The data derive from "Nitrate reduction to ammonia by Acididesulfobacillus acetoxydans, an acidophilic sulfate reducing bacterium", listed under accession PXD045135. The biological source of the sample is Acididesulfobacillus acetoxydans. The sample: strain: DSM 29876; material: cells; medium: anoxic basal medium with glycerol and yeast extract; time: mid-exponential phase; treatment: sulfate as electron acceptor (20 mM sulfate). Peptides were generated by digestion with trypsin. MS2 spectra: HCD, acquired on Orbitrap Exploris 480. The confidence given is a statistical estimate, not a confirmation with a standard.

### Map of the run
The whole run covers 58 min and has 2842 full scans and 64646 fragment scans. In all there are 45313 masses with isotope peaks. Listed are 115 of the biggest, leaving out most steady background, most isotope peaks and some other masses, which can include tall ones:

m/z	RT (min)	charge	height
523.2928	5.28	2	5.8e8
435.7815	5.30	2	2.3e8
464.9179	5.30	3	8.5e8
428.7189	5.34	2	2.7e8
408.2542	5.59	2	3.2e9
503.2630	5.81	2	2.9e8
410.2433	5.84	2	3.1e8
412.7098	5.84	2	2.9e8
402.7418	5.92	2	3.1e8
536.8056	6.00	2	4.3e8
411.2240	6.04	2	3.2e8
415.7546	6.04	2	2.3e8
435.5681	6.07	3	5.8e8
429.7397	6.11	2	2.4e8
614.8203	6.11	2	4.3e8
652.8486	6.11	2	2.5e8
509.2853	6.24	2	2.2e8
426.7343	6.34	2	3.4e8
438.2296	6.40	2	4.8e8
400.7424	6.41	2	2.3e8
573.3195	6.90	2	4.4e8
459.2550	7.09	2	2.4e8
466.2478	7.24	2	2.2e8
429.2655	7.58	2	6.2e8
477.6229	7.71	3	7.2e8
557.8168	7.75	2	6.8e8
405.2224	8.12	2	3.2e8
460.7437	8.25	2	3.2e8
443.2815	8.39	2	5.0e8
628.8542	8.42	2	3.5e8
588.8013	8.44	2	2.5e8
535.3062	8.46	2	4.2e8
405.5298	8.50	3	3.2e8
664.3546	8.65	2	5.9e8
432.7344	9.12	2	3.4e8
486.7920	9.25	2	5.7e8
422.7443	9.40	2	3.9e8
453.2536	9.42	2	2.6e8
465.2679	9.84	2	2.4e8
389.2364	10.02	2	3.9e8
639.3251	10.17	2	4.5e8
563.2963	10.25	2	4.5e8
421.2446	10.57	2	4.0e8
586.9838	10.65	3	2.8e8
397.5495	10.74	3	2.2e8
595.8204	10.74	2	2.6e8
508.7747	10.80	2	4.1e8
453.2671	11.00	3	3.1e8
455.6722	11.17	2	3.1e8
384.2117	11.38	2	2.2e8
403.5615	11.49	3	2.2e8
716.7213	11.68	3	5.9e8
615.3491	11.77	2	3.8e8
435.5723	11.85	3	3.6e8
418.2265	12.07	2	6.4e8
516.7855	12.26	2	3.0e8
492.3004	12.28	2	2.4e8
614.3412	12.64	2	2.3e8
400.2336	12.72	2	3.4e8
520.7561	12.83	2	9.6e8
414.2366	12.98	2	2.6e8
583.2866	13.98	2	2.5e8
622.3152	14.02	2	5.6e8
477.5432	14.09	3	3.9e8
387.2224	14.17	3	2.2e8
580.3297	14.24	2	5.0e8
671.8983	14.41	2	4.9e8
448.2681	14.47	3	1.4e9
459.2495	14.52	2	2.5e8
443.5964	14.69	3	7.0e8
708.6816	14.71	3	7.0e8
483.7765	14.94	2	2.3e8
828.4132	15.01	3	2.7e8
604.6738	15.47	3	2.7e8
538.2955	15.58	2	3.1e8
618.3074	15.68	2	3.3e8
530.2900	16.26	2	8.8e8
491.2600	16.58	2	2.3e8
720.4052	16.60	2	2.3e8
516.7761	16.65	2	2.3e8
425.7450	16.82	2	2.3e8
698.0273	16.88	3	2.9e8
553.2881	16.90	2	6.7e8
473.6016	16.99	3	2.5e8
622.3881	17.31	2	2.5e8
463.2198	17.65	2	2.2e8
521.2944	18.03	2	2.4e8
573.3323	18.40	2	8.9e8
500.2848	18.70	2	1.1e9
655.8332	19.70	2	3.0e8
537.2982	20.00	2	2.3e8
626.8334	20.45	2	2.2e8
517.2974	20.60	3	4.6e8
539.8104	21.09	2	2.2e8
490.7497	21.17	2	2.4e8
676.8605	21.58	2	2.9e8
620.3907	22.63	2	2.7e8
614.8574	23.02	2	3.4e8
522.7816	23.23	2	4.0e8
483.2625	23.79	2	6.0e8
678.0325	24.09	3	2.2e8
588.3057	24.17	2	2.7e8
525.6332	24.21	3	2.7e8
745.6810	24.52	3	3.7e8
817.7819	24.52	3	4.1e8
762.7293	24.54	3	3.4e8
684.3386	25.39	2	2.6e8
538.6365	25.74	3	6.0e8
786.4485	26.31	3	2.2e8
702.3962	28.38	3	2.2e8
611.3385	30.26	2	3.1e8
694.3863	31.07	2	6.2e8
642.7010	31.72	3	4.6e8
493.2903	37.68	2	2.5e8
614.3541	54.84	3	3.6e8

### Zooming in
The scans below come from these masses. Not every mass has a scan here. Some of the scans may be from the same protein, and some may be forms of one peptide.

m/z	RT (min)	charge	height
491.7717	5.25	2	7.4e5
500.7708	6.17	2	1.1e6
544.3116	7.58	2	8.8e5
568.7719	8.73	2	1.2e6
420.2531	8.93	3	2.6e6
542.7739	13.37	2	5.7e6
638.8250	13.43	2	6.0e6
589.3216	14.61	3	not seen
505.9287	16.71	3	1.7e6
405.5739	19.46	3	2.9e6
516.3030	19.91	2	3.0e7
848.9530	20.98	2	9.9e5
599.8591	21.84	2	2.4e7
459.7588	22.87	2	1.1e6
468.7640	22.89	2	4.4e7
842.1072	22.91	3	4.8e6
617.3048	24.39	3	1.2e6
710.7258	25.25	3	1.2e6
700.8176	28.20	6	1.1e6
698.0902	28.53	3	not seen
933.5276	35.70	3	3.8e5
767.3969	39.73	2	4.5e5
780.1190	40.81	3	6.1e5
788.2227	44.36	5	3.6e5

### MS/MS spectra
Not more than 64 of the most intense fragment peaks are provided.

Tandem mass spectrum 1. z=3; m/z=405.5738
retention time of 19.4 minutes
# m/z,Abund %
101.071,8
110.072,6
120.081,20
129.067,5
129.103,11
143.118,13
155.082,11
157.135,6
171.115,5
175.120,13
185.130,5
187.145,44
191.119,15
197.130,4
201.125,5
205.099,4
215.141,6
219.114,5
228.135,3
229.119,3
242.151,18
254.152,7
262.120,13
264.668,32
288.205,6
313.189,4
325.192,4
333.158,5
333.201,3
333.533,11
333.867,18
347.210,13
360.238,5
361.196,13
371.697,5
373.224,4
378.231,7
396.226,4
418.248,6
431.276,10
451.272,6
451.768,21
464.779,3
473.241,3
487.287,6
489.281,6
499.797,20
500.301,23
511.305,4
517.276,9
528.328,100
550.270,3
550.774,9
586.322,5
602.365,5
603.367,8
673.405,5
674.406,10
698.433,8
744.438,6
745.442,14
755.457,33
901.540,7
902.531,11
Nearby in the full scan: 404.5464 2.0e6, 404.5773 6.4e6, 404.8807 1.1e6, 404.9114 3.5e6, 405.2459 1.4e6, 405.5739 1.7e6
Fragment ions: 175.120 -> y1+ +R, 360.238 -> y3+ +GK, 431.276 -> y4+ +A, 528.328 -> y5+ +P, 264.668 -> y5++, 698.433 -> y7+ +GI, 755.457 -> y8+ +G, 378.231 -> y8++, 902.531 -> y9+ +F, 451.768 -> y9++, 487.287 -> y10++ +A, 325.192 -> y10+++, 129.067 -> b2+ +AG, 242.151 -> b3+ +L, 313.189 -> b4+ +A, 517.276 -> b6+ +FG, 511.305 -> y5-NH3+, 101.071 -> a2+, 143.118 -> int(GL-CO), 157.135 -> int(LA-CO), 171.115 -> int(GL), 185.130 -> int(LA), 191.119 -> int(AF-CO), 205.099 -> int(FG), 219.114 -> int(AF), 228.135 -> int(GGI), 262.120 -> int(FGG), 333.158 -> int(AFGG), 120.081 -> Imm-F
Proposed sequence: AGLAFGGIPAGKR
Confidence: 99%
Probably co-isolated: TLPGVAALKDRA/3 at m/z 404.58, with 215.141 -> b2+, 489.281 -> y4+, 602.365 -> y5+, 673.405 -> y6+, 744.438 -> y7+

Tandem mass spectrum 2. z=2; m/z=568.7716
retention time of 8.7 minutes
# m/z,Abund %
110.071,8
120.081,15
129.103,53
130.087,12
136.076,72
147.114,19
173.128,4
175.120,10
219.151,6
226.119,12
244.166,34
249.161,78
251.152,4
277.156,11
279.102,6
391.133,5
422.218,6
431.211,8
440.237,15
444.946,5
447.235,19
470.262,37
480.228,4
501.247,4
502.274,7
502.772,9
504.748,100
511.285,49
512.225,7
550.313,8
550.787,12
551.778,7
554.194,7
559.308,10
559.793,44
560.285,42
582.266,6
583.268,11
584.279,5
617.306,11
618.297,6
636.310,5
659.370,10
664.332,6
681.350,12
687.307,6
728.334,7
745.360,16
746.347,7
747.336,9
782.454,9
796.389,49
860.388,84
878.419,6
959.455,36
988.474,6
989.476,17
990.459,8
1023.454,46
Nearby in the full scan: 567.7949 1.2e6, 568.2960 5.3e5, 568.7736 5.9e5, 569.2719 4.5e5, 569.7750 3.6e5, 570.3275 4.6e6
Fragment ions: 147.114 -> y1+ +K, 244.166 -> y2+ +P, 470.262 -> y4+ +PE, 617.306 -> y5+ +M[Oxidation], 745.360 -> y6+ +Q, 860.388 -> y7+ +D, 1023.454 -> y8+ +Y, 512.225 -> y8++, 277.156 -> b2+ +IY, 129.103 -> y1-H2O+, 130.087 -> y1-NH3+, 728.334 -> y6-NH3+, 796.389 -> y7-CH4SO+, 959.455 -> y8-CH4SO+, 480.228 -> y8-CH4SO++, 249.161 -> a2+, 391.133 -> int(DQM[Oxidation]), 554.194 -> int(YDQM[Oxidation]), 136.076 -> Imm-Y
Proposed sequence: IYDQM[Oxidation]PEPK
Confidence: 99%

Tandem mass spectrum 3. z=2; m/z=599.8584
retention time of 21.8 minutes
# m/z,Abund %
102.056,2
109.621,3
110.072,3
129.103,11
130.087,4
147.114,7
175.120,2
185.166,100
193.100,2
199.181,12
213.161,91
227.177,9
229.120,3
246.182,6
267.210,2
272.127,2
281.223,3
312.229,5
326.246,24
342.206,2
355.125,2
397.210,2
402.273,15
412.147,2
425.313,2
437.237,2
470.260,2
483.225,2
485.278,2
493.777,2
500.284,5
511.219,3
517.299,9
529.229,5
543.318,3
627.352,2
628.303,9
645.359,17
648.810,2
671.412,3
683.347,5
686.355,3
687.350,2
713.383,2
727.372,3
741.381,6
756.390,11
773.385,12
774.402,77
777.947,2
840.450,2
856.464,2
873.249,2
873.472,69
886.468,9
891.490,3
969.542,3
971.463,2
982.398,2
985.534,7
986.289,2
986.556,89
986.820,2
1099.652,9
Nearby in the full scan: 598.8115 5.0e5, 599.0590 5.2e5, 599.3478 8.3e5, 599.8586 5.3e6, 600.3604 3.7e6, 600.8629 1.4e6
Fragment ions: 147.114 -> y1+ +K, 246.182 -> y2+ +V, 402.273 -> y4+ +GV, 517.299 -> y5+ +D, 645.359 -> y6+ +Q, 774.402 -> y7+ +E, 873.472 -> y8+ +V, 437.237 -> y8++, 986.556 -> y9+ +L, 493.777 -> y9++, 213.161 -> b2+ +VL, 326.246 -> b3+ +L, 425.313 -> b4+ +V, 129.103 -> y1-H2O+, 130.087 -> y1-NH3+, 627.352 -> y6-H2O+, 756.390 -> y7-H2O+, 185.166 -> a2+, 199.181 -> int(LL-CO), 227.177 -> int(LL), 229.120 -> int(VE), 272.127 -> int(DGV), 342.206 -> int(LVE), 470.260 -> int(LVEQ), 102.056 -> Imm-E
Proposed sequence: VLLVEQDGVVK
Confidence: 99%
Probably co-isolated: VIVLSGEPEVR/2 at m/z 599.35, with 175.120 -> y1+, 312.229 -> b3+, 500.284 -> y4+, 773.385 -> y7+, 886.468 -> y8+, 985.534 -> y9+

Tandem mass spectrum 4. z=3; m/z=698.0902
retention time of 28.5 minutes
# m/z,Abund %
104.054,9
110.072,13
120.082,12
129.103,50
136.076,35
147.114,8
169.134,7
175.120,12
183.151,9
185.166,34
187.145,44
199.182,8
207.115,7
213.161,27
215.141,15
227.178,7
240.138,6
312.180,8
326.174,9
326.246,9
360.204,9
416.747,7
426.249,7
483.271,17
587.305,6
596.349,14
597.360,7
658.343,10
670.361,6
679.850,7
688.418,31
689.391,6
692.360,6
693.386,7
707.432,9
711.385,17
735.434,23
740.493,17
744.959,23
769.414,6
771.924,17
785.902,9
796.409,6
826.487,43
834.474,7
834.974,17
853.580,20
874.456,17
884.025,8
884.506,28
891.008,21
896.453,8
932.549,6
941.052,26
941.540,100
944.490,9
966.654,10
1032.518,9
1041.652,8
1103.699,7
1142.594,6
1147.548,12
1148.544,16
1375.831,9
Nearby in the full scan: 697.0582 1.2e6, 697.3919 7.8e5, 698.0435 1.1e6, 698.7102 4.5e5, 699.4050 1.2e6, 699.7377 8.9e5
Compared with scan 3, this peptide measures about 893.55 Da heavier. The peaks in common include that scan's b2+, b3+ and y1+.
Fragment ions: 147.114 -> y1+ +K, 834.474 -> y17++, 213.161 -> b2+ +VL, 326.246 -> b3+ +L, 129.103 -> y1-H2O+, 185.166 -> a2+
Proposed sequence: VLLVEQDGVVKVGTPVLAGAK
Confidence: 60%
Competing matches: none of these (40%)

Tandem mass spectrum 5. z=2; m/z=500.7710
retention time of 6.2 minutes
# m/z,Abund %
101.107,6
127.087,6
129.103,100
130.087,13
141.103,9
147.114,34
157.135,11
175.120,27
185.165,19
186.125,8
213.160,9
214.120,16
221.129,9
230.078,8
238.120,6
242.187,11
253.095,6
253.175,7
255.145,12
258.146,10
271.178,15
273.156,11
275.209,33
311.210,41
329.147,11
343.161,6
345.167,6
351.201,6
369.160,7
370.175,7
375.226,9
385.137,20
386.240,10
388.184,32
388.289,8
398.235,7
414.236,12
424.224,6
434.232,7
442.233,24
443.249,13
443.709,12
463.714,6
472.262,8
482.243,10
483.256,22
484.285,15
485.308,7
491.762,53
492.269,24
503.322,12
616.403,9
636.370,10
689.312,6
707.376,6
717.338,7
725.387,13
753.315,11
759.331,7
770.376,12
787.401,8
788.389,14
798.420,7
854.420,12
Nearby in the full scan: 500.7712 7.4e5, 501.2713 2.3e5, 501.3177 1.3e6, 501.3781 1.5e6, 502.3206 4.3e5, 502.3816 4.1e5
Fragment ions: 147.114 -> y1+ +K, 375.226 -> y3+ +VE, 503.322 -> y4+ +K, 616.403 -> y5+ +L, 385.137 -> b4+, 725.387 -> b7+ +LKV, 129.103 -> y1-H2O+, 130.087 -> y1-NH3+, 258.146 -> y2-H2O+, 485.308 -> y4-H2O+, 707.376 -> b7-H2O+, 491.762 -> parent-H2O++, 101.107 -> Imm-K
Proposed sequence: [Gln->pyro-Glu]-QGDTLKVEK
Confidence: 99%

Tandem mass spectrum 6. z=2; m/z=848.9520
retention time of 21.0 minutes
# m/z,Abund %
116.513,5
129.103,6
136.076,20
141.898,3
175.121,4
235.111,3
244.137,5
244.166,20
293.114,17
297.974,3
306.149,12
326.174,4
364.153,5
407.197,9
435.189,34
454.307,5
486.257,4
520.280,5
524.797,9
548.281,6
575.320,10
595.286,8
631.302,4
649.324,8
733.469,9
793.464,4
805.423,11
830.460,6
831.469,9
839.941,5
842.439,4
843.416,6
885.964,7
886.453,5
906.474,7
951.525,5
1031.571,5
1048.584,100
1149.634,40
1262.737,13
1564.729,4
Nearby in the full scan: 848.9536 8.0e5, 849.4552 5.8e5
Fragment ions: 244.166 -> y2+ +PK, 454.307 -> y4+ +PI, 793.464 -> y7+ +PNQ, 951.525 -> y9+ +TG, 1048.584 -> y10+ +P, 524.797 -> y10++, 1149.634 -> y11+ +T, 575.320 -> y11++, 1262.737 -> y12+ +I, 306.149 -> b3+ +AAY, 435.189 -> b4+ +E, 548.281 -> b5+ +I, 649.324 -> b6+ +T, 129.103 -> y1-H2O+, 1031.571 -> y10-NH3+, 407.197 -> a4+, 520.280 -> a5+, 839.941 -> parent-H2O++, 235.111 -> int(AY), 293.114 -> int(YE), 364.153 -> int(AYE), 595.286 -> int(PTGPNQ), 136.076 -> Imm-Y
Proposed sequence: AAYEITPTGPNQPIPK
Confidence: 99%

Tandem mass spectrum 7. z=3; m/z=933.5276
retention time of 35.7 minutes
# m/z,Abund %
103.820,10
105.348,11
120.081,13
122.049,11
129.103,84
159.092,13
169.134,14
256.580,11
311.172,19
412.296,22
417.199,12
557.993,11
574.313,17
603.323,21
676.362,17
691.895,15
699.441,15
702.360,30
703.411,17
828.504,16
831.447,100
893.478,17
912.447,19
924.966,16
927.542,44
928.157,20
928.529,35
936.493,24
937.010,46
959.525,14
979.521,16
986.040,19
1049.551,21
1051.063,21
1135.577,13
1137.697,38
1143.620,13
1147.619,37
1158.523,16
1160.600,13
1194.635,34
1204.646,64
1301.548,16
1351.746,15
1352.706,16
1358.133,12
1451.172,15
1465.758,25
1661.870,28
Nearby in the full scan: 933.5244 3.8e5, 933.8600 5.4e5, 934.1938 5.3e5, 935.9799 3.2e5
Fragment ions: 703.411 -> y6+, 979.521 -> y8+ +FE, 1147.619 -> y10+ +PA, 574.313 -> y10++, 1204.646 -> y11+ +G, 676.362 -> y12++ +F, 1465.758 -> y13+ +N, 1661.870 -> y15+ +PV, 831.447 -> y15++, 936.493 -> y17++ +PI, 986.040 -> y18++ +V, 1143.620 -> y21++ +SVE, 412.296 -> b4+, 699.441 -> b7+ +TSV, 828.504 -> b8+ +E, 927.542 -> b9+ +V, 1137.697 -> b11+ +PI, 129.103 -> y1-H2O+, 311.172 -> int(PVN), 417.199 -> int(TSVE), 120.081 -> Imm-F
Proposed sequence: GIKLTSVEVPIPVNFGPAFEGETIRK
Confidence: 90%

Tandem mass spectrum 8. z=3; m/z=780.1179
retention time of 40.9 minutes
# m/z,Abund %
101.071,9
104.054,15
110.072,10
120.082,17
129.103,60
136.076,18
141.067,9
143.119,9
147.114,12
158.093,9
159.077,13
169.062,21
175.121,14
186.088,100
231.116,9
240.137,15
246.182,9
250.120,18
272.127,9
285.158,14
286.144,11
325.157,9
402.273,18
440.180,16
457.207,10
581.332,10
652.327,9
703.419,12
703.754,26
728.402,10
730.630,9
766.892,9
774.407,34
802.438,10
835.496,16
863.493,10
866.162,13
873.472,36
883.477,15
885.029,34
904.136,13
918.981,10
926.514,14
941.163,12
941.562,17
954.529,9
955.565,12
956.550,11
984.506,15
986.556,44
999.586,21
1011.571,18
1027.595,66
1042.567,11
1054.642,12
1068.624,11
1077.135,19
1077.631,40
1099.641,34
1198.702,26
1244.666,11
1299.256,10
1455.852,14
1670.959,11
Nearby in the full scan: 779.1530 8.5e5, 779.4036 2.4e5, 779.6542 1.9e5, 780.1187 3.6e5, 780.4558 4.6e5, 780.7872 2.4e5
Against scan 3, this peptide measures about 1139.63 Da heavier. The peaks in common include that scan's y1+, y2+, y4+, y7+, y8+ and y9+.
Fragment ions: 147.114 -> y1+ +K, 246.182 -> y2+ +V, 402.273 -> y4+ +GV, 774.407 -> y7+ +EQD, 873.472 -> y8+ +V, 986.556 -> y9+ +L, 1099.641 -> y10+ +L, 1198.702 -> y11+ +V, 1455.852 -> y13+ +EK, 835.496 -> y15++ +TI, 885.029 -> y16++ +V, 941.562 -> y17++ +I, 1027.595 -> y19++ +GD, 1077.135 -> y20++ +V, 186.088 -> b2+ +AN, 285.158 -> b3+ +V, 457.207 -> b5+ +GD, 129.103 -> y1-H2O+, 1068.624 -> y20-NH3++, 169.062 -> b2-NH3+, 325.157 -> b4-NH3+, 440.180 -> b5-NH3+, 652.327 -> b7-NH3+, 158.093 -> a2+, 272.127 -> int(VGD), 101.071 -> Imm-Q, 1077.631 -> y20++ 13C
Proposed sequence: ANVGDIVTIEKVLLVEQDGVVK
Confidence: 99%

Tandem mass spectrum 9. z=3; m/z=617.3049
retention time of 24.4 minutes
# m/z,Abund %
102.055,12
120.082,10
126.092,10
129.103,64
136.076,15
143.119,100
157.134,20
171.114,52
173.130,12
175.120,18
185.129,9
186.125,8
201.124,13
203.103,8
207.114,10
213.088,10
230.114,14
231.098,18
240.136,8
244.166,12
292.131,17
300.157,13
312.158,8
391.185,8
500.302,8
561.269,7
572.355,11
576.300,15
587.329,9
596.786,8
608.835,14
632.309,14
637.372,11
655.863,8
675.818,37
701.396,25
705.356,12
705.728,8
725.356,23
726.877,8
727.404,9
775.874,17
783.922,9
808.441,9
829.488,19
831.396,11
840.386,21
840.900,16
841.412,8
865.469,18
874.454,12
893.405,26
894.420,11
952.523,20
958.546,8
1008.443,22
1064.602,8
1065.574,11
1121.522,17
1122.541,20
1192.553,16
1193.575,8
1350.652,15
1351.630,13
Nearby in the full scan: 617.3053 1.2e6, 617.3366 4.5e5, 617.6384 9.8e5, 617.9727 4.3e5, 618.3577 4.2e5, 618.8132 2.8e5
Fragment ions: 391.185 -> y3+ +KDE, 576.300 -> y5+ +GK, 705.356 -> y6+ +E, 893.405 -> y8+ +GM, 1008.443 -> y9+ +D, 1121.522 -> y10+ +L, 561.269 -> y10++, 1192.553 -> y11+ +A, 596.786 -> y11++, 632.309 -> y12++ +A, 1350.652 -> y13+ +S, 675.818 -> y13++, 725.356 -> y14++ +V, 775.874 -> y15++ +T, 840.386 -> y16++ +E, 171.114 -> b2+ +AV, 300.157 -> b3+ +E, 831.396 -> y16-H2O++, 143.119 -> a2+, 230.114 -> int(SAA), 102.055 -> Imm-E
Proposed sequence: AVETVSAALDGMEGKKDE
Confidence: 99%
Probably co-isolated: SFGLKEAAALAR/2 at m/z 617.35, with 175.120 -> y1+, 292.131 -> b3+, 572.355 -> y6+, 701.396 -> y7+, 829.488 -> y8+

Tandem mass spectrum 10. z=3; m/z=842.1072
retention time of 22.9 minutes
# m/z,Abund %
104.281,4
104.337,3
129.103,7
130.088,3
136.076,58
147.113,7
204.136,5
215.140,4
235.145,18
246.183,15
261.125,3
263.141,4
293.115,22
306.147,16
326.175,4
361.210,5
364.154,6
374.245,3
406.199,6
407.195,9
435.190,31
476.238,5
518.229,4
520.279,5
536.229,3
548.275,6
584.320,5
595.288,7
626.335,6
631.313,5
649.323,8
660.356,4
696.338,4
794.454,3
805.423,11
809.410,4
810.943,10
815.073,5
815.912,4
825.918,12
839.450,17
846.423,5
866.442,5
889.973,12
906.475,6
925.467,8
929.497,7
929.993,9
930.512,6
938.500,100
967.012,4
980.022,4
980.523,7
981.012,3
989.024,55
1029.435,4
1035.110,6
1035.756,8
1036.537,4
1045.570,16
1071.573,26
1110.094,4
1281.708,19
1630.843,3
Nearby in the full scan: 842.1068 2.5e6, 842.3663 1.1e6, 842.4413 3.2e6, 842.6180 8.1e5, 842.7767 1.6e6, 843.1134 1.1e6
Against scan 6, the neutral mass is about 827.41 Da heavier. Shared peaks include that scan's b3+, b4+, b5+ and b6+. Moved by the same mass, divided by the ion's charge: scan 6's y2+ to 1071.573 (y10+ here), y4+ to 1281.708 (y12+ here), y10++ to 938.500 (y18++ here), y11++ to 989.024 (y19++ here).
Fragment ions: 147.113 -> y1+ +K, 246.183 -> y2+ +V, 361.210 -> y3+ +D, 476.238 -> y4+ +D, 660.356 -> y6+ +AI, 846.423 -> y8+ +GE, 1071.573 -> y10+ +PK, 1281.708 -> y12+ +PI, 810.943 -> y15++ +PNQ, 839.450 -> y16++ +G, 889.973 -> y17++ +T, 938.500 -> y18++ +P, 989.024 -> y19++ +T, 1045.570 -> y20++ +I, 1110.094 -> y21++ +E, 306.147 -> b3+ +AAY, 435.190 -> b4+ +E, 548.275 -> b5+ +I, 649.323 -> b6+ +T, 129.103 -> y1-H2O+, 130.088 -> y1-NH3+, 584.320 -> y11-NH3++, 929.497 -> y18-H2O++, 929.993 -> y18-NH3++, 980.022 -> y19-H2O++, 631.313 -> b6-H2O+, 407.195 -> a4+, 520.279 -> a5+, 215.140 -> int(IT), 293.115 -> int(YE), 364.154 -> int(AYE), 406.199 -> int(YEI), 595.288 -> int(PTGPNQ), 136.076 -> Imm-Y, 980.523 -> y19-H2O++ 13C
Proposed sequence: AAYEITPTGPNQPIPKGEAIDDVK
Confidence: 99%

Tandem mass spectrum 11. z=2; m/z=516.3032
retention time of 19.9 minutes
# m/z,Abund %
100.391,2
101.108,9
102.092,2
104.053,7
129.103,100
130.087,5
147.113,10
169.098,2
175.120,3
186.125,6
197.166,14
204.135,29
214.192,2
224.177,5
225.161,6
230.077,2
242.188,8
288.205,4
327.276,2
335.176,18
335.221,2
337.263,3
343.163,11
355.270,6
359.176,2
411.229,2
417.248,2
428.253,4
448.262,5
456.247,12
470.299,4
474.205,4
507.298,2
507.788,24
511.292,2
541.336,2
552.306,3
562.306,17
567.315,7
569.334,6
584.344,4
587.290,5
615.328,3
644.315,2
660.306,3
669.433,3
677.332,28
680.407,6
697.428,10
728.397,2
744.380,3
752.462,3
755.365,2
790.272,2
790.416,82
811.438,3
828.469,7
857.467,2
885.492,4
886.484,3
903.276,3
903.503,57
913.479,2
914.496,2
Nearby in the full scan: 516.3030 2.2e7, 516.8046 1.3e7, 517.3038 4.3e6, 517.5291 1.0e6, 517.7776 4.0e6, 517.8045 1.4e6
Fragment ions: 147.113 -> y1+ +K, 204.135 -> y2+ +G, 335.176 -> y3+ +M, 448.262 -> y4+ +L, 562.306 -> y5+ +N, 677.332 -> y6+ +D, 790.416 -> y7+ +I, 903.503 -> y8+ +L, 242.188 -> b2+ +KL, 355.270 -> b3+ +I, 470.299 -> b4+ +D, 584.344 -> b5+ +N, 697.428 -> b6+ +L, 828.469 -> b7+ +M, 885.492 -> b8+ +G, 129.103 -> y1-H2O+, 130.087 -> y1-NH3+, 186.125 -> y2-H2O+, 660.306 -> y6-NH3+, 224.177 -> b2-H2O+, 225.161 -> b2-NH3+, 337.263 -> b3-H2O+, 567.315 -> b5-NH3+, 680.407 -> b6-NH3+, 811.438 -> b7-NH3+, 101.108 -> a1+, 214.192 -> a2+, 327.276 -> a3+, 669.433 -> a6+, 507.298 -> parent-H2O++, 507.788 -> parent-NH3++, 230.077 -> int(DN), 343.163 -> int(IDN), 359.176 -> int(NLM), 456.247 -> int(LIDN), 474.205 -> int(DNLM), 104.053 -> Imm-M
Proposed sequence: KLIDNLMGK
Confidence: 99%

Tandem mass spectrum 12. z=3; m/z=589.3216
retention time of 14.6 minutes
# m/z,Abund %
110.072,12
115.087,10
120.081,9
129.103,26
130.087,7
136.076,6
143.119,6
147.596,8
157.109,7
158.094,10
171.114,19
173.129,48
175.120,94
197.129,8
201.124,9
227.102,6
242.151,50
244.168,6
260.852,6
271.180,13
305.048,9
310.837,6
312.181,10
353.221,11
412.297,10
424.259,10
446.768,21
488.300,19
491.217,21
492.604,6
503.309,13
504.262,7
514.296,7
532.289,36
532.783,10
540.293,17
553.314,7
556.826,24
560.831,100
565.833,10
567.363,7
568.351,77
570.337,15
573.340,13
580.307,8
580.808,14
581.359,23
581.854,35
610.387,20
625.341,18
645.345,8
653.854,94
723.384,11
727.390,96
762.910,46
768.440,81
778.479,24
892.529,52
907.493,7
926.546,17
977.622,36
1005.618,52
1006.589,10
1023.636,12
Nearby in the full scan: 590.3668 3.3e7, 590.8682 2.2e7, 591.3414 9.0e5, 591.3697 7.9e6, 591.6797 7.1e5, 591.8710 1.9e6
Compared with scan 1, this peptide measures about 551.24 Da heavier. Shared peaks include that scan's b3+ and y1+. Moved by the same mass, divided by the ion's charge: that scan's y5++ to 540.293 (y9++ here), y8++ to 653.854 (y12++ here), y9++ to 727.390 (y13++ here), y10++ to 762.910 (y14++ here).
Fragment ions: 175.120 -> y1+ +R, 312.181 -> y2+ +H, 540.293 -> y9++, 625.341 -> y11++ +GI, 653.854 -> y12++ +G, 727.390 -> y13++ +F, 762.910 -> y14++ +A, 242.151 -> b3+ +AGL, 157.109 -> y1-H2O+, 158.094 -> y1-NH3+, 645.345 -> y12-NH3++, 110.072 -> Imm-H, 120.081 -> Imm-F
Proposed sequence: AGLAFGGIPAGKREEHR
Confidence: 90%

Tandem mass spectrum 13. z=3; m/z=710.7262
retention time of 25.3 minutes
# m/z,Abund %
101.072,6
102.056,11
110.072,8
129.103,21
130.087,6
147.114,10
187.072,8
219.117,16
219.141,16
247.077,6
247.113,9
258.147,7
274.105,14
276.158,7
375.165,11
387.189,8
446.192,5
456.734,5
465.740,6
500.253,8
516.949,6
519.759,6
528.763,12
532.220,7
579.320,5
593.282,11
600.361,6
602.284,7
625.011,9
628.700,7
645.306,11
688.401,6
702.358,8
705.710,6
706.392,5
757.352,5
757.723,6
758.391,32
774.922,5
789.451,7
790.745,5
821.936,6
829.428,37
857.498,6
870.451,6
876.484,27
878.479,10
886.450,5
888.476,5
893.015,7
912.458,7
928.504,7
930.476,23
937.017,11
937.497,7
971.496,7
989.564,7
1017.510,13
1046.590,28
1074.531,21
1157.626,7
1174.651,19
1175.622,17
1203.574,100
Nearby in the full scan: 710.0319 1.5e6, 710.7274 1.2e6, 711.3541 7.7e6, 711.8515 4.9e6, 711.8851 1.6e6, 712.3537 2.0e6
Fragment ions: 147.114 -> y1+ +K, 276.158 -> y2+ +E, 600.361 -> y10++, 857.498 -> y14++, 893.015 -> y15++ +A, 628.700 -> y16+++ +V, 247.077 -> b2+ +MD, 821.936 -> b14++, 878.479 -> b15++ +L, 129.103 -> y1-H2O+, 130.087 -> y1-NH3+, 258.147 -> y2-H2O+, 102.056 -> Imm-E
Proposed sequence: MDVAKEKELREAELLVEK
Confidence: 90%
Probably co-isolated: MREDLLATSGELS/2 at m/z 711.35, with 532.220 -> b4+, 593.282 -> y6+, 645.306 -> b5+, 758.391 -> b6+, 829.428 -> b7+, 930.476 -> b8+, 1017.510 -> b9+, 1074.531 -> b10+, 1203.574 -> b11+

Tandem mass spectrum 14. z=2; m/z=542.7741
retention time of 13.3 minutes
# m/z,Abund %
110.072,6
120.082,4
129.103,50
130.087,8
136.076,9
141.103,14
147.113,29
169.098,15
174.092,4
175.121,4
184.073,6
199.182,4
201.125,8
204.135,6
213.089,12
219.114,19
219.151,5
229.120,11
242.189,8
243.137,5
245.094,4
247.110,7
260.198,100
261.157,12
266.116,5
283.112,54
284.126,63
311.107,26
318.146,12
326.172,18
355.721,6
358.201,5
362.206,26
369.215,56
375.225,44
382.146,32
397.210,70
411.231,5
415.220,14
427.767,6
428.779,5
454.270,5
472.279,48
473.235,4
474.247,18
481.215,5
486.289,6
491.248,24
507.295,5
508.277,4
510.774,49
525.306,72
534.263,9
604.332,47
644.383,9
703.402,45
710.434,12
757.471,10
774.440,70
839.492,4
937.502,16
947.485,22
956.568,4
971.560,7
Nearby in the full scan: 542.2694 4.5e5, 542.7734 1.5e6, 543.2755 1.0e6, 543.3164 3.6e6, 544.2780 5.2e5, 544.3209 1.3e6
Fragment ions: 147.113 -> y1+ +K, 204.135 -> y2+ +G, 261.157 -> y3+ +G, 362.206 -> y4+ +T, 491.248 -> y5+ +E, 604.332 -> y6+ +I, 703.402 -> y7+ +V, 774.440 -> y8+ +A, 937.502 -> y9+ +Y, 311.107 -> b2+ +M[Oxidation]Y, 382.146 -> b3+ +A, 481.215 -> b4+ +V, 129.103 -> y1-H2O+, 130.087 -> y1-NH3+, 473.235 -> y5-H2O+, 247.110 -> b2-CH4SO+, 318.146 -> b3-CH4SO+, 283.112 -> a2+, 510.774 -> parent-CH4SO++, 534.263 -> parent-NH3++, 136.076 -> Imm-Y
Proposed sequence: M[Oxidation]YAVIETGGK
Confidence: 99%

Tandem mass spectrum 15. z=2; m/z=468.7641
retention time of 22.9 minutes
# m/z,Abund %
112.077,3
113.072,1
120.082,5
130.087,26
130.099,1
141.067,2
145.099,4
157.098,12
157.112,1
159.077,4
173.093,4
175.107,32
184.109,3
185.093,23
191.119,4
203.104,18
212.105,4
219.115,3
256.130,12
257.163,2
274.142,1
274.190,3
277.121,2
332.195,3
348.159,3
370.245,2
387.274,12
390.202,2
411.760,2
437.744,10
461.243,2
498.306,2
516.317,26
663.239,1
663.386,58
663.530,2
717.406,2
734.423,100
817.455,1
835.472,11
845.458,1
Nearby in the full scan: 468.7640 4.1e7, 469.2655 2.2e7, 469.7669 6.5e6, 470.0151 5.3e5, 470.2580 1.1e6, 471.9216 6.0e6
Fragment ions: 274.190 -> y2+ +VR, 387.274 -> y3+ +L, 516.317 -> y4+ +E, 663.386 -> y5+ +F, 332.195 -> y5++, 734.423 -> y6+ +A, 835.472 -> y7+ +T, 203.104 -> b2+ +TT, 274.142 -> b3+ +A, 257.163 -> y2-NH3+, 370.245 -> y3-NH3+, 498.306 -> y4-H2O+, 817.455 -> y7-H2O+, 185.093 -> b2-H2O+, 256.130 -> b3-H2O+, 175.107 -> a2+, 145.099 -> int(TA-CO), 173.093 -> int(TA), 191.119 -> int(AF-CO), 219.115 -> int(AF), 277.121 -> int(FE), 348.159 -> int(AFE), 390.202 -> int(FEL), 461.243 -> int(AFEL), 120.082 -> Imm-F
Proposed sequence: TTAFELVR
Confidence: 99%

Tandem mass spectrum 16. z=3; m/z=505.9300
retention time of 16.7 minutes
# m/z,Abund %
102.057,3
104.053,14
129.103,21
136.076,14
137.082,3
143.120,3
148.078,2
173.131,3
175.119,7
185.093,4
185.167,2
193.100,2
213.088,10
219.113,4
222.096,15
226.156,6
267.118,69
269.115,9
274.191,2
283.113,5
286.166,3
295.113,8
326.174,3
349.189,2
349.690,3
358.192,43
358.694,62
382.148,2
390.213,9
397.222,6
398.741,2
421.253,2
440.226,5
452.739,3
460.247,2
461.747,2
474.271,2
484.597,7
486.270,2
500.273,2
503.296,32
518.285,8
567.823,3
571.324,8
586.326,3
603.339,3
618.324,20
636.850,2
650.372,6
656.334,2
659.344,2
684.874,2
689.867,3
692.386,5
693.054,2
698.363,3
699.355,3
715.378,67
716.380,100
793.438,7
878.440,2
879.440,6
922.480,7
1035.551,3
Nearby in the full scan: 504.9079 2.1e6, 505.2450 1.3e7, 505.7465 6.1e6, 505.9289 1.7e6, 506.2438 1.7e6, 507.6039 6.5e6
Against scan 14, this peptide measures about 431.23 Da heavier. Recurring here: that scan's b3+. Moved by the same mass: scan 14's y3+ to 692.386 (y6+ here), y4+ to 793.438 (y7+ here), y5+ to 922.480 (y8+ here), y6+ to 1035.551 (y9+ here).
Fragment ions: 175.119 -> y1+ +R, 692.386 -> y6+, 793.438 -> y7+ +T, 397.222 -> y7++, 922.480 -> y8+ +E, 461.747 -> y8++, 1035.551 -> y9+ +I, 518.285 -> y9++, 567.823 -> y10++ +V, 603.339 -> y11++ +A, 684.874 -> y12++ +Y, 382.148 -> b3+ +M[Oxidation]YA, 452.739 -> y8-H2O++, 659.344 -> b6-CH4SO+, 283.113 -> a2+, 484.597 -> parent-CH4SO+++, 102.057 -> Imm-E, 104.053 -> Imm-M, 136.076 -> Imm-Y, 137.082 -> Imm-Y 13C
Proposed sequence: M[Oxidation]YAVIETGGKQFR
Confidence: 99%
Probably co-isolated: MYPDLSQR/2 at m/z 505.24, with 295.113 -> b2+, 390.213 -> y3+, 503.296 -> y4+, 618.324 -> y5+, 715.378 -> y6+, 878.440 -> y7+

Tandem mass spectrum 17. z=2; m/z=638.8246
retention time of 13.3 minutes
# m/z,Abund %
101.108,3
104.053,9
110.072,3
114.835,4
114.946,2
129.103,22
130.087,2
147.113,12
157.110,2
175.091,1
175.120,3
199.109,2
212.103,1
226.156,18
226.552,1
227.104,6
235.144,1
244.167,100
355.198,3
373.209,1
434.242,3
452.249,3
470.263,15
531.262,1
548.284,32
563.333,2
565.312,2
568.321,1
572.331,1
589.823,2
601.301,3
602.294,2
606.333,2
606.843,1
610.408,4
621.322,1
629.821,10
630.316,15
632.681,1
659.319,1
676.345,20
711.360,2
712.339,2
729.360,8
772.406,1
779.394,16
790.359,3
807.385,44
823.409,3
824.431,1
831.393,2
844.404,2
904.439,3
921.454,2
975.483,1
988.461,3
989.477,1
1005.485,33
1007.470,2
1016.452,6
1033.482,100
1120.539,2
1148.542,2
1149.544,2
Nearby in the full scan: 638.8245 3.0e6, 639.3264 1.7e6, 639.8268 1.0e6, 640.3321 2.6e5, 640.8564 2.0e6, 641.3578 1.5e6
Relative to scan 2, the neutral mass is about 140.11 Da heavier. The peaks in common include that scan's y1+, y2+ and y4+.
Fragment ions: 147.113 -> y1+ +K, 244.167 -> y2+ +P, 373.209 -> y3+ +E, 470.263 -> y4+ +P, 601.301 -> y5+ +M, 729.360 -> y6+ +Q, 1120.539 -> y9+ +IYD, 548.284 -> b4+, 676.345 -> b5+ +Q, 807.385 -> b6+ +M, 904.439 -> b7+ +P, 1033.482 -> b8+ +E, 129.103 -> y1-H2O+, 130.087 -> y1-NH3+, 226.156 -> y2-H2O+, 355.198 -> y3-H2O+, 452.249 -> y4-H2O+, 712.339 -> y6-NH3+, 531.262 -> b4-NH3+, 659.319 -> b5-NH3+, 790.359 -> b6-NH3+, 1016.452 -> b8-NH3+, 779.394 -> a6+, 1005.485 -> a8+, 629.821 -> parent-H2O++, 630.316 -> parent-NH3++, 199.109 -> int(PE-CO), 227.104 -> int(PE), 101.108 -> Imm-K, 104.053 -> Imm-M
Proposed sequence: RIYDQMPEPK
Confidence: 99%

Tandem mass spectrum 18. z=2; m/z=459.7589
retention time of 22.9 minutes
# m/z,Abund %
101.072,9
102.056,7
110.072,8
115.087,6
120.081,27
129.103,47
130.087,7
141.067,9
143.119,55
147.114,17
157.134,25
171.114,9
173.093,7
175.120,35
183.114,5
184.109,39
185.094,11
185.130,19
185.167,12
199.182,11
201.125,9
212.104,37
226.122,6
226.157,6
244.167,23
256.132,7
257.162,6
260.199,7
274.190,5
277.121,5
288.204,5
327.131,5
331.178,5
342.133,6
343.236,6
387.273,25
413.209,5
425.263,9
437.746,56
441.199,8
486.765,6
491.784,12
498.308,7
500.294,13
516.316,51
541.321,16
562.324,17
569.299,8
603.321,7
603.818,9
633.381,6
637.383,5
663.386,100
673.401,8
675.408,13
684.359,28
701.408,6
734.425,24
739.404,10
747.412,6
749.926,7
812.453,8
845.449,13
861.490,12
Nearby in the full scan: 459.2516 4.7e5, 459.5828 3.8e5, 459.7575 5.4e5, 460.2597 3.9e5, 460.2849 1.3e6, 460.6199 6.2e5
Against scan 15, this peptide measures about 18.01 Da lighter. The peaks in common include that scan's y2+, y3+, y4+, y5+ and y6+. Shifted by that mass: scan 15's b2+ to 185.094, b3+ to 256.132.
Fragment ions: 175.120 -> y1+ +R, 274.190 -> y2+ +V, 387.273 -> y3+ +L, 516.316 -> y4+ +E, 663.386 -> y5+ +F, 734.425 -> y6+ +A, 185.094 -> b2+ +TT[Dehydrated], 256.132 -> b3+ +A, 257.162 -> y2-NH3+, 498.308 -> y4-H2O+, 102.056 -> Imm-E, 120.081 -> Imm-F
Proposed sequence: TT[Dehydrated]AFELVR
Confidence: 60%
Competing matches: T[Dehydrated]TAFELVR (30%)
Same sequence; the site is what is uncertain.

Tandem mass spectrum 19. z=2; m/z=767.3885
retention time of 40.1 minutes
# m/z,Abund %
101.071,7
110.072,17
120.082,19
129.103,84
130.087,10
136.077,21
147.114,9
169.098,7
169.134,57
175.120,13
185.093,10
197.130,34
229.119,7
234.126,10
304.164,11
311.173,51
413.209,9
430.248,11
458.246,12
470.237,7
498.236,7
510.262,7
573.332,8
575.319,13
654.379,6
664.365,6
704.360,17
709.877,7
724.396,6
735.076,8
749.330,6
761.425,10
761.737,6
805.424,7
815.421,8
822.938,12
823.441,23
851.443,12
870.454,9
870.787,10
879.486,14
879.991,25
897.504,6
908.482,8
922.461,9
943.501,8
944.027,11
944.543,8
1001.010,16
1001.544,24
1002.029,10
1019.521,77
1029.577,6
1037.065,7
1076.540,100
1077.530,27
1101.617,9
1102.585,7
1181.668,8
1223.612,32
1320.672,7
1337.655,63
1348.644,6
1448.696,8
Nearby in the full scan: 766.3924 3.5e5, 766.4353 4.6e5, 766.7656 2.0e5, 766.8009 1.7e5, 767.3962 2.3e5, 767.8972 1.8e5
Fragment ions: 175.120 -> y1+ +R, 575.319 -> y5+, 704.360 -> y6+ +E, 922.461 -> y8+ +AF, 1019.521 -> y9+ +P, 510.262 -> y9++, 1076.540 -> y10+ +G, 1223.612 -> y11+ +F, 1337.655 -> y12+ +N, 197.130 -> b2+ +PV, 311.173 -> b3+ +N, 458.246 -> b4+ +F, 498.236 -> b5-NH3+, 169.134 -> a2+, 430.248 -> a4+, 169.098 -> int(PA), 120.082 -> Imm-F
Proposed sequence: PVNFGPAFEGETIR
Confidence: 99%

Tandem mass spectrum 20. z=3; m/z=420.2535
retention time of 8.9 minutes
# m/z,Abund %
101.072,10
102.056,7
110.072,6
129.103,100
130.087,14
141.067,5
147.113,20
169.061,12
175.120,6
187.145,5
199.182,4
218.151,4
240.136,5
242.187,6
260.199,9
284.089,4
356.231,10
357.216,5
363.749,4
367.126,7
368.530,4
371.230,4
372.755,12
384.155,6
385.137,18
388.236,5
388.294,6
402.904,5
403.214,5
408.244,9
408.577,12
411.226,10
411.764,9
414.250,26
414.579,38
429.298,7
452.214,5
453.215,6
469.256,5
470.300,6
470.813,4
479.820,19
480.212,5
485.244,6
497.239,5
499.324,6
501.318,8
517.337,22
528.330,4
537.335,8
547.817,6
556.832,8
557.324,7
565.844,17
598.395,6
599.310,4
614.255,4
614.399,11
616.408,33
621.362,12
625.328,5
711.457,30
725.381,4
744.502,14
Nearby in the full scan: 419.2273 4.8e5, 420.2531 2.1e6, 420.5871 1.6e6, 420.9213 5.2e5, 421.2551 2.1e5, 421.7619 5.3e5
Fragment ions: 147.113 -> y1+ +K, 260.199 -> y2+ +L, 388.294 -> y3+ +K, 517.337 -> y4+ +E, 616.408 -> y5+ +V, 744.502 -> y6+ +K, 372.755 -> y6++, 429.298 -> y7++ +L, 479.820 -> y8++ +T, 537.335 -> y9++ +D, 565.844 -> y10++ +G, 129.103 -> y1-H2O+, 130.087 -> y1-NH3+, 242.187 -> y2-H2O+, 499.324 -> y4-H2O+, 598.395 -> y5-H2O+, 363.749 -> y6-H2O++, 470.813 -> y8-H2O++, 528.330 -> y9-H2O++, 169.061 -> b2-NH3+, 284.089 -> b3-NH3+, 384.155 -> b4-H2O+, 385.137 -> b4-NH3+, 497.239 -> b5-H2O+, 625.328 -> b6-H2O+, 725.381 -> b7-NH3+, 547.817 -> b10-H2O++, 101.072 -> a1+, 414.250 -> parent-H2O+++, 414.579 -> parent-NH3+++, 357.216 -> int(KVE), 371.230 -> int(EKL), 470.300 -> int(LKVE), 102.056 -> Imm-E
Proposed sequence: QGDTLKVEKLK
Confidence: 99%

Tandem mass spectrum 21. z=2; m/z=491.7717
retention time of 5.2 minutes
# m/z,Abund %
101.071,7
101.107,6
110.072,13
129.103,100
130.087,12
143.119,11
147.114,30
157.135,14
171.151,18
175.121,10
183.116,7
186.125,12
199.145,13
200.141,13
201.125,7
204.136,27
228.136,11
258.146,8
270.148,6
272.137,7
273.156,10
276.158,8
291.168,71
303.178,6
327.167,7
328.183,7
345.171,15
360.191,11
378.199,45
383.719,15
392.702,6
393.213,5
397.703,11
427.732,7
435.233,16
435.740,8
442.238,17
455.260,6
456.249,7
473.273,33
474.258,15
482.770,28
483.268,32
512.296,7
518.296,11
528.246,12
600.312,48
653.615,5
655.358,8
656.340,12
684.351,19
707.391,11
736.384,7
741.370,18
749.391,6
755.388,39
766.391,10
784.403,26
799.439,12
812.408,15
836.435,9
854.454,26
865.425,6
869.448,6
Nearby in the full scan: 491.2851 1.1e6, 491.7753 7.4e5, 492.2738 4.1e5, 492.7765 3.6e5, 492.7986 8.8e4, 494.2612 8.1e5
Fragment ions: 147.114 -> y1+ +K, 276.158 -> y2+ +E, 518.296 -> y5+ +GKG, 655.358 -> y6+ +H, 784.403 -> y7+ +E, 392.702 -> y7++, 442.238 -> y8++ +V, 199.145 -> b2+ +VV, 328.183 -> b3+ +E, 707.391 -> b7+, 836.435 -> b8+ +E, 129.103 -> y1-H2O+, 130.087 -> y1-NH3+, 258.146 -> y2-H2O+, 766.391 -> y7-H2O+, 171.151 -> a2+, 482.770 -> parent-H2O++, 483.268 -> parent-NH3++, 101.107 -> Imm-K, 110.072 -> Imm-H
Proposed sequence: VVEHGKGEK
Confidence: 90%

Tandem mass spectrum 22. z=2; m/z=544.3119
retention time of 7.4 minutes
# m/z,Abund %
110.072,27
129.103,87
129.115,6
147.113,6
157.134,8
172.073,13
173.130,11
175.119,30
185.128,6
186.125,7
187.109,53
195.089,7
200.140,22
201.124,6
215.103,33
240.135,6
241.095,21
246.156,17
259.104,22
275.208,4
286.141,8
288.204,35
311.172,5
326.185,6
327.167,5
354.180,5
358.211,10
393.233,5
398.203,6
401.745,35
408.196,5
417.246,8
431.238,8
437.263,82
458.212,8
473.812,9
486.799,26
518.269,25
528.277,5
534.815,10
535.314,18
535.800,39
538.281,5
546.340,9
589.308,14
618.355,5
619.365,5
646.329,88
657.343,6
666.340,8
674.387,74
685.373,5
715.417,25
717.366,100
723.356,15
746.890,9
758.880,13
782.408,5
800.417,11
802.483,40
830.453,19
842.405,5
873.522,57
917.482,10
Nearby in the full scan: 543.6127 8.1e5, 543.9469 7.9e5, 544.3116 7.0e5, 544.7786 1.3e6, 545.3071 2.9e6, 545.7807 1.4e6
Fragment ions: 175.119 -> y1+ +R, 288.204 -> y2+ +L, 417.246 -> y3+ +E, 674.387 -> y5+ +EK, 802.483 -> y6+ +K, 401.745 -> y6++, 873.522 -> y7+ +A, 437.263 -> y7++, 486.799 -> y8++ +V, 215.103 -> b2+ +DV, 286.141 -> b3+ +A, 800.417 -> b7+, 393.233 -> y6-NH3++, 782.408 -> b7-H2O+, 187.109 -> a2+, 535.800 -> parent-NH3++, 200.140 -> int(AK), 129.115 -> Imm-R
Proposed sequence: DVAKEKELR
Confidence: 99%

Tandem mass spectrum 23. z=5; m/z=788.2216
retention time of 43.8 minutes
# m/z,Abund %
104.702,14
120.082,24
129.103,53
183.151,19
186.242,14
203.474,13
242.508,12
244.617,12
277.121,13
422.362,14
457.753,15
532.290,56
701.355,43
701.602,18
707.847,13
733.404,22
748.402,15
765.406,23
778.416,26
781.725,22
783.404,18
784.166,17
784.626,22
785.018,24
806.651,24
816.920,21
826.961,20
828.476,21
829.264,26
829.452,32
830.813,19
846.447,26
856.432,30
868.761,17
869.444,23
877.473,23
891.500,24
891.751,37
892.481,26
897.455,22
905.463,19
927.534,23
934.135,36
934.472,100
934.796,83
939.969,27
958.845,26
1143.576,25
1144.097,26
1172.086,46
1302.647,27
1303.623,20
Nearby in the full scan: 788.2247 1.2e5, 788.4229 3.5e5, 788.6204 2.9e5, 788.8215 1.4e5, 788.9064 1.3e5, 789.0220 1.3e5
Fragment ions: 1143.576 -> y21++, 1172.086 -> y22++ +G, 781.725 -> y22+++, 1302.647 -> y24++ +NF, 868.761 -> y24+++, 934.135 -> y26+++ +PV, 828.476 -> b8+, 927.534 -> b26+++, 784.626 -> parent-H2O^5, 120.082 -> Imm-F, 934.472 -> y26+++ 13C
Proposed sequence: GIKLTSVEVPIPVNFGPAFEGETIRKGDTYVEFGGGR
Confidence: 60%
Competing matches: none of these (40%)

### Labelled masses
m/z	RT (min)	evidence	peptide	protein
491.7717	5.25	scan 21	VVEHGKGEK	rplU
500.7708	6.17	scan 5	[Gln->pyro-Glu]-QGDTLKVEK	rplU
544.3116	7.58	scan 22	DVAKEKELR	nuoB
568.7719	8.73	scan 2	IYDQM[Oxidation]PEPK	nuoB
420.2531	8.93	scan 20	QGDTLKVEKLK	rplU
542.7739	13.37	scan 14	M[Oxidation]YAVIETGGK	rplU
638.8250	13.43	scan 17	RIYDQMPEPK	nuoB
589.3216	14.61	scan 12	AGLAFGGIPAGKREEHR	CO-methylating acetyl-CoA synthase (A0A8S0WGF2)
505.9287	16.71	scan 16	M[Oxidation]YAVIETGGKQFR	rplU
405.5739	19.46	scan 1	AGLAFGGIPAGKR	CO-methylating acetyl-CoA synthase (A0A8S0WGF2)
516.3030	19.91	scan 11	KLIDNLMGK	CO-methylating acetyl-CoA synthase (A0A8S0WGF2)
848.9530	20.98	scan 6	AAYEITPTGPNQPIPK	CO-methylating acetyl-CoA synthase (A0A8S0WGF2)
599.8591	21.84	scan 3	VLLVEQDGVVK	rplU
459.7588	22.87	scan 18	TT[Dehydrated]AFELVR (site uncertain)	CO-methylating acetyl-CoA synthase (A0A8S0WGF2)
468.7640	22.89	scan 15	TTAFELVR	CO-methylating acetyl-CoA synthase (A0A8S0WGF2)
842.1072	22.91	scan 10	AAYEITPTGPNQPIPKGEAIDDVK	CO-methylating acetyl-CoA synthase (A0A8S0WGF2)
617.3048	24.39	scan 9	AVETVSAALDGMEGKKDE	Heterodisulfide reductase subunit A-like protein (A0A8S0W859)
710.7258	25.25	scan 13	MDVAKEKELREAELLVEK	nuoB
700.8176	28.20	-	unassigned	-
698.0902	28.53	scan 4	VLLVEQDGVVKVGTPVLAGAK (uncertain)	rplU, if the peptide is right
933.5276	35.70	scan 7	GIKLTSVEVPIPVNFGPAFEGETIRK	CO-methylating acetyl-CoA synthase (A0A8S0WGF2)
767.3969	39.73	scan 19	PVNFGPAFEGETIR	CO-methylating acetyl-CoA synthase (A0A8S0WGF2)
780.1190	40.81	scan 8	ANVGDIVTIEKVLLVEQDGVVK	rplU
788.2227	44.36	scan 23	GIKLTSVEVPIPVNFGPAFEGETIRKGDTYVEFGGGR (uncertain)	CO-methylating acetyl-CoA synthase (A0A8S0WGF2), if the peptide is right

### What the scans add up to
- Scans 1, 6, 7, 10, 11, 12, 15, 18 and 19: 8 peptides of CO-methylating acetyl-CoA synthase (DEACI_1304, A0A8S0WGF2). These scans cover residues 168-176, 222-238, 307-332, 344-351 and 535-558 of its 726 residues. Scan 23 may belong here too.
- Scans 2, 13, 17 and 22: 4 peptides of NADH-quinone oxidoreductase subunit B (nuoB, A0A8S0VY75). These scans cover residues 1-18 and 95-104 of its 173 residues.
- Scans 3, 5, 8, 14, 16, 20 and 21: 7 peptides of Large ribosomal subunit protein bL21 (rplU, A0A8S0WKJ6). These scans cover residues 1-13, 16-48 and 63-71 of its 103 residues. Scan 4 may belong here too.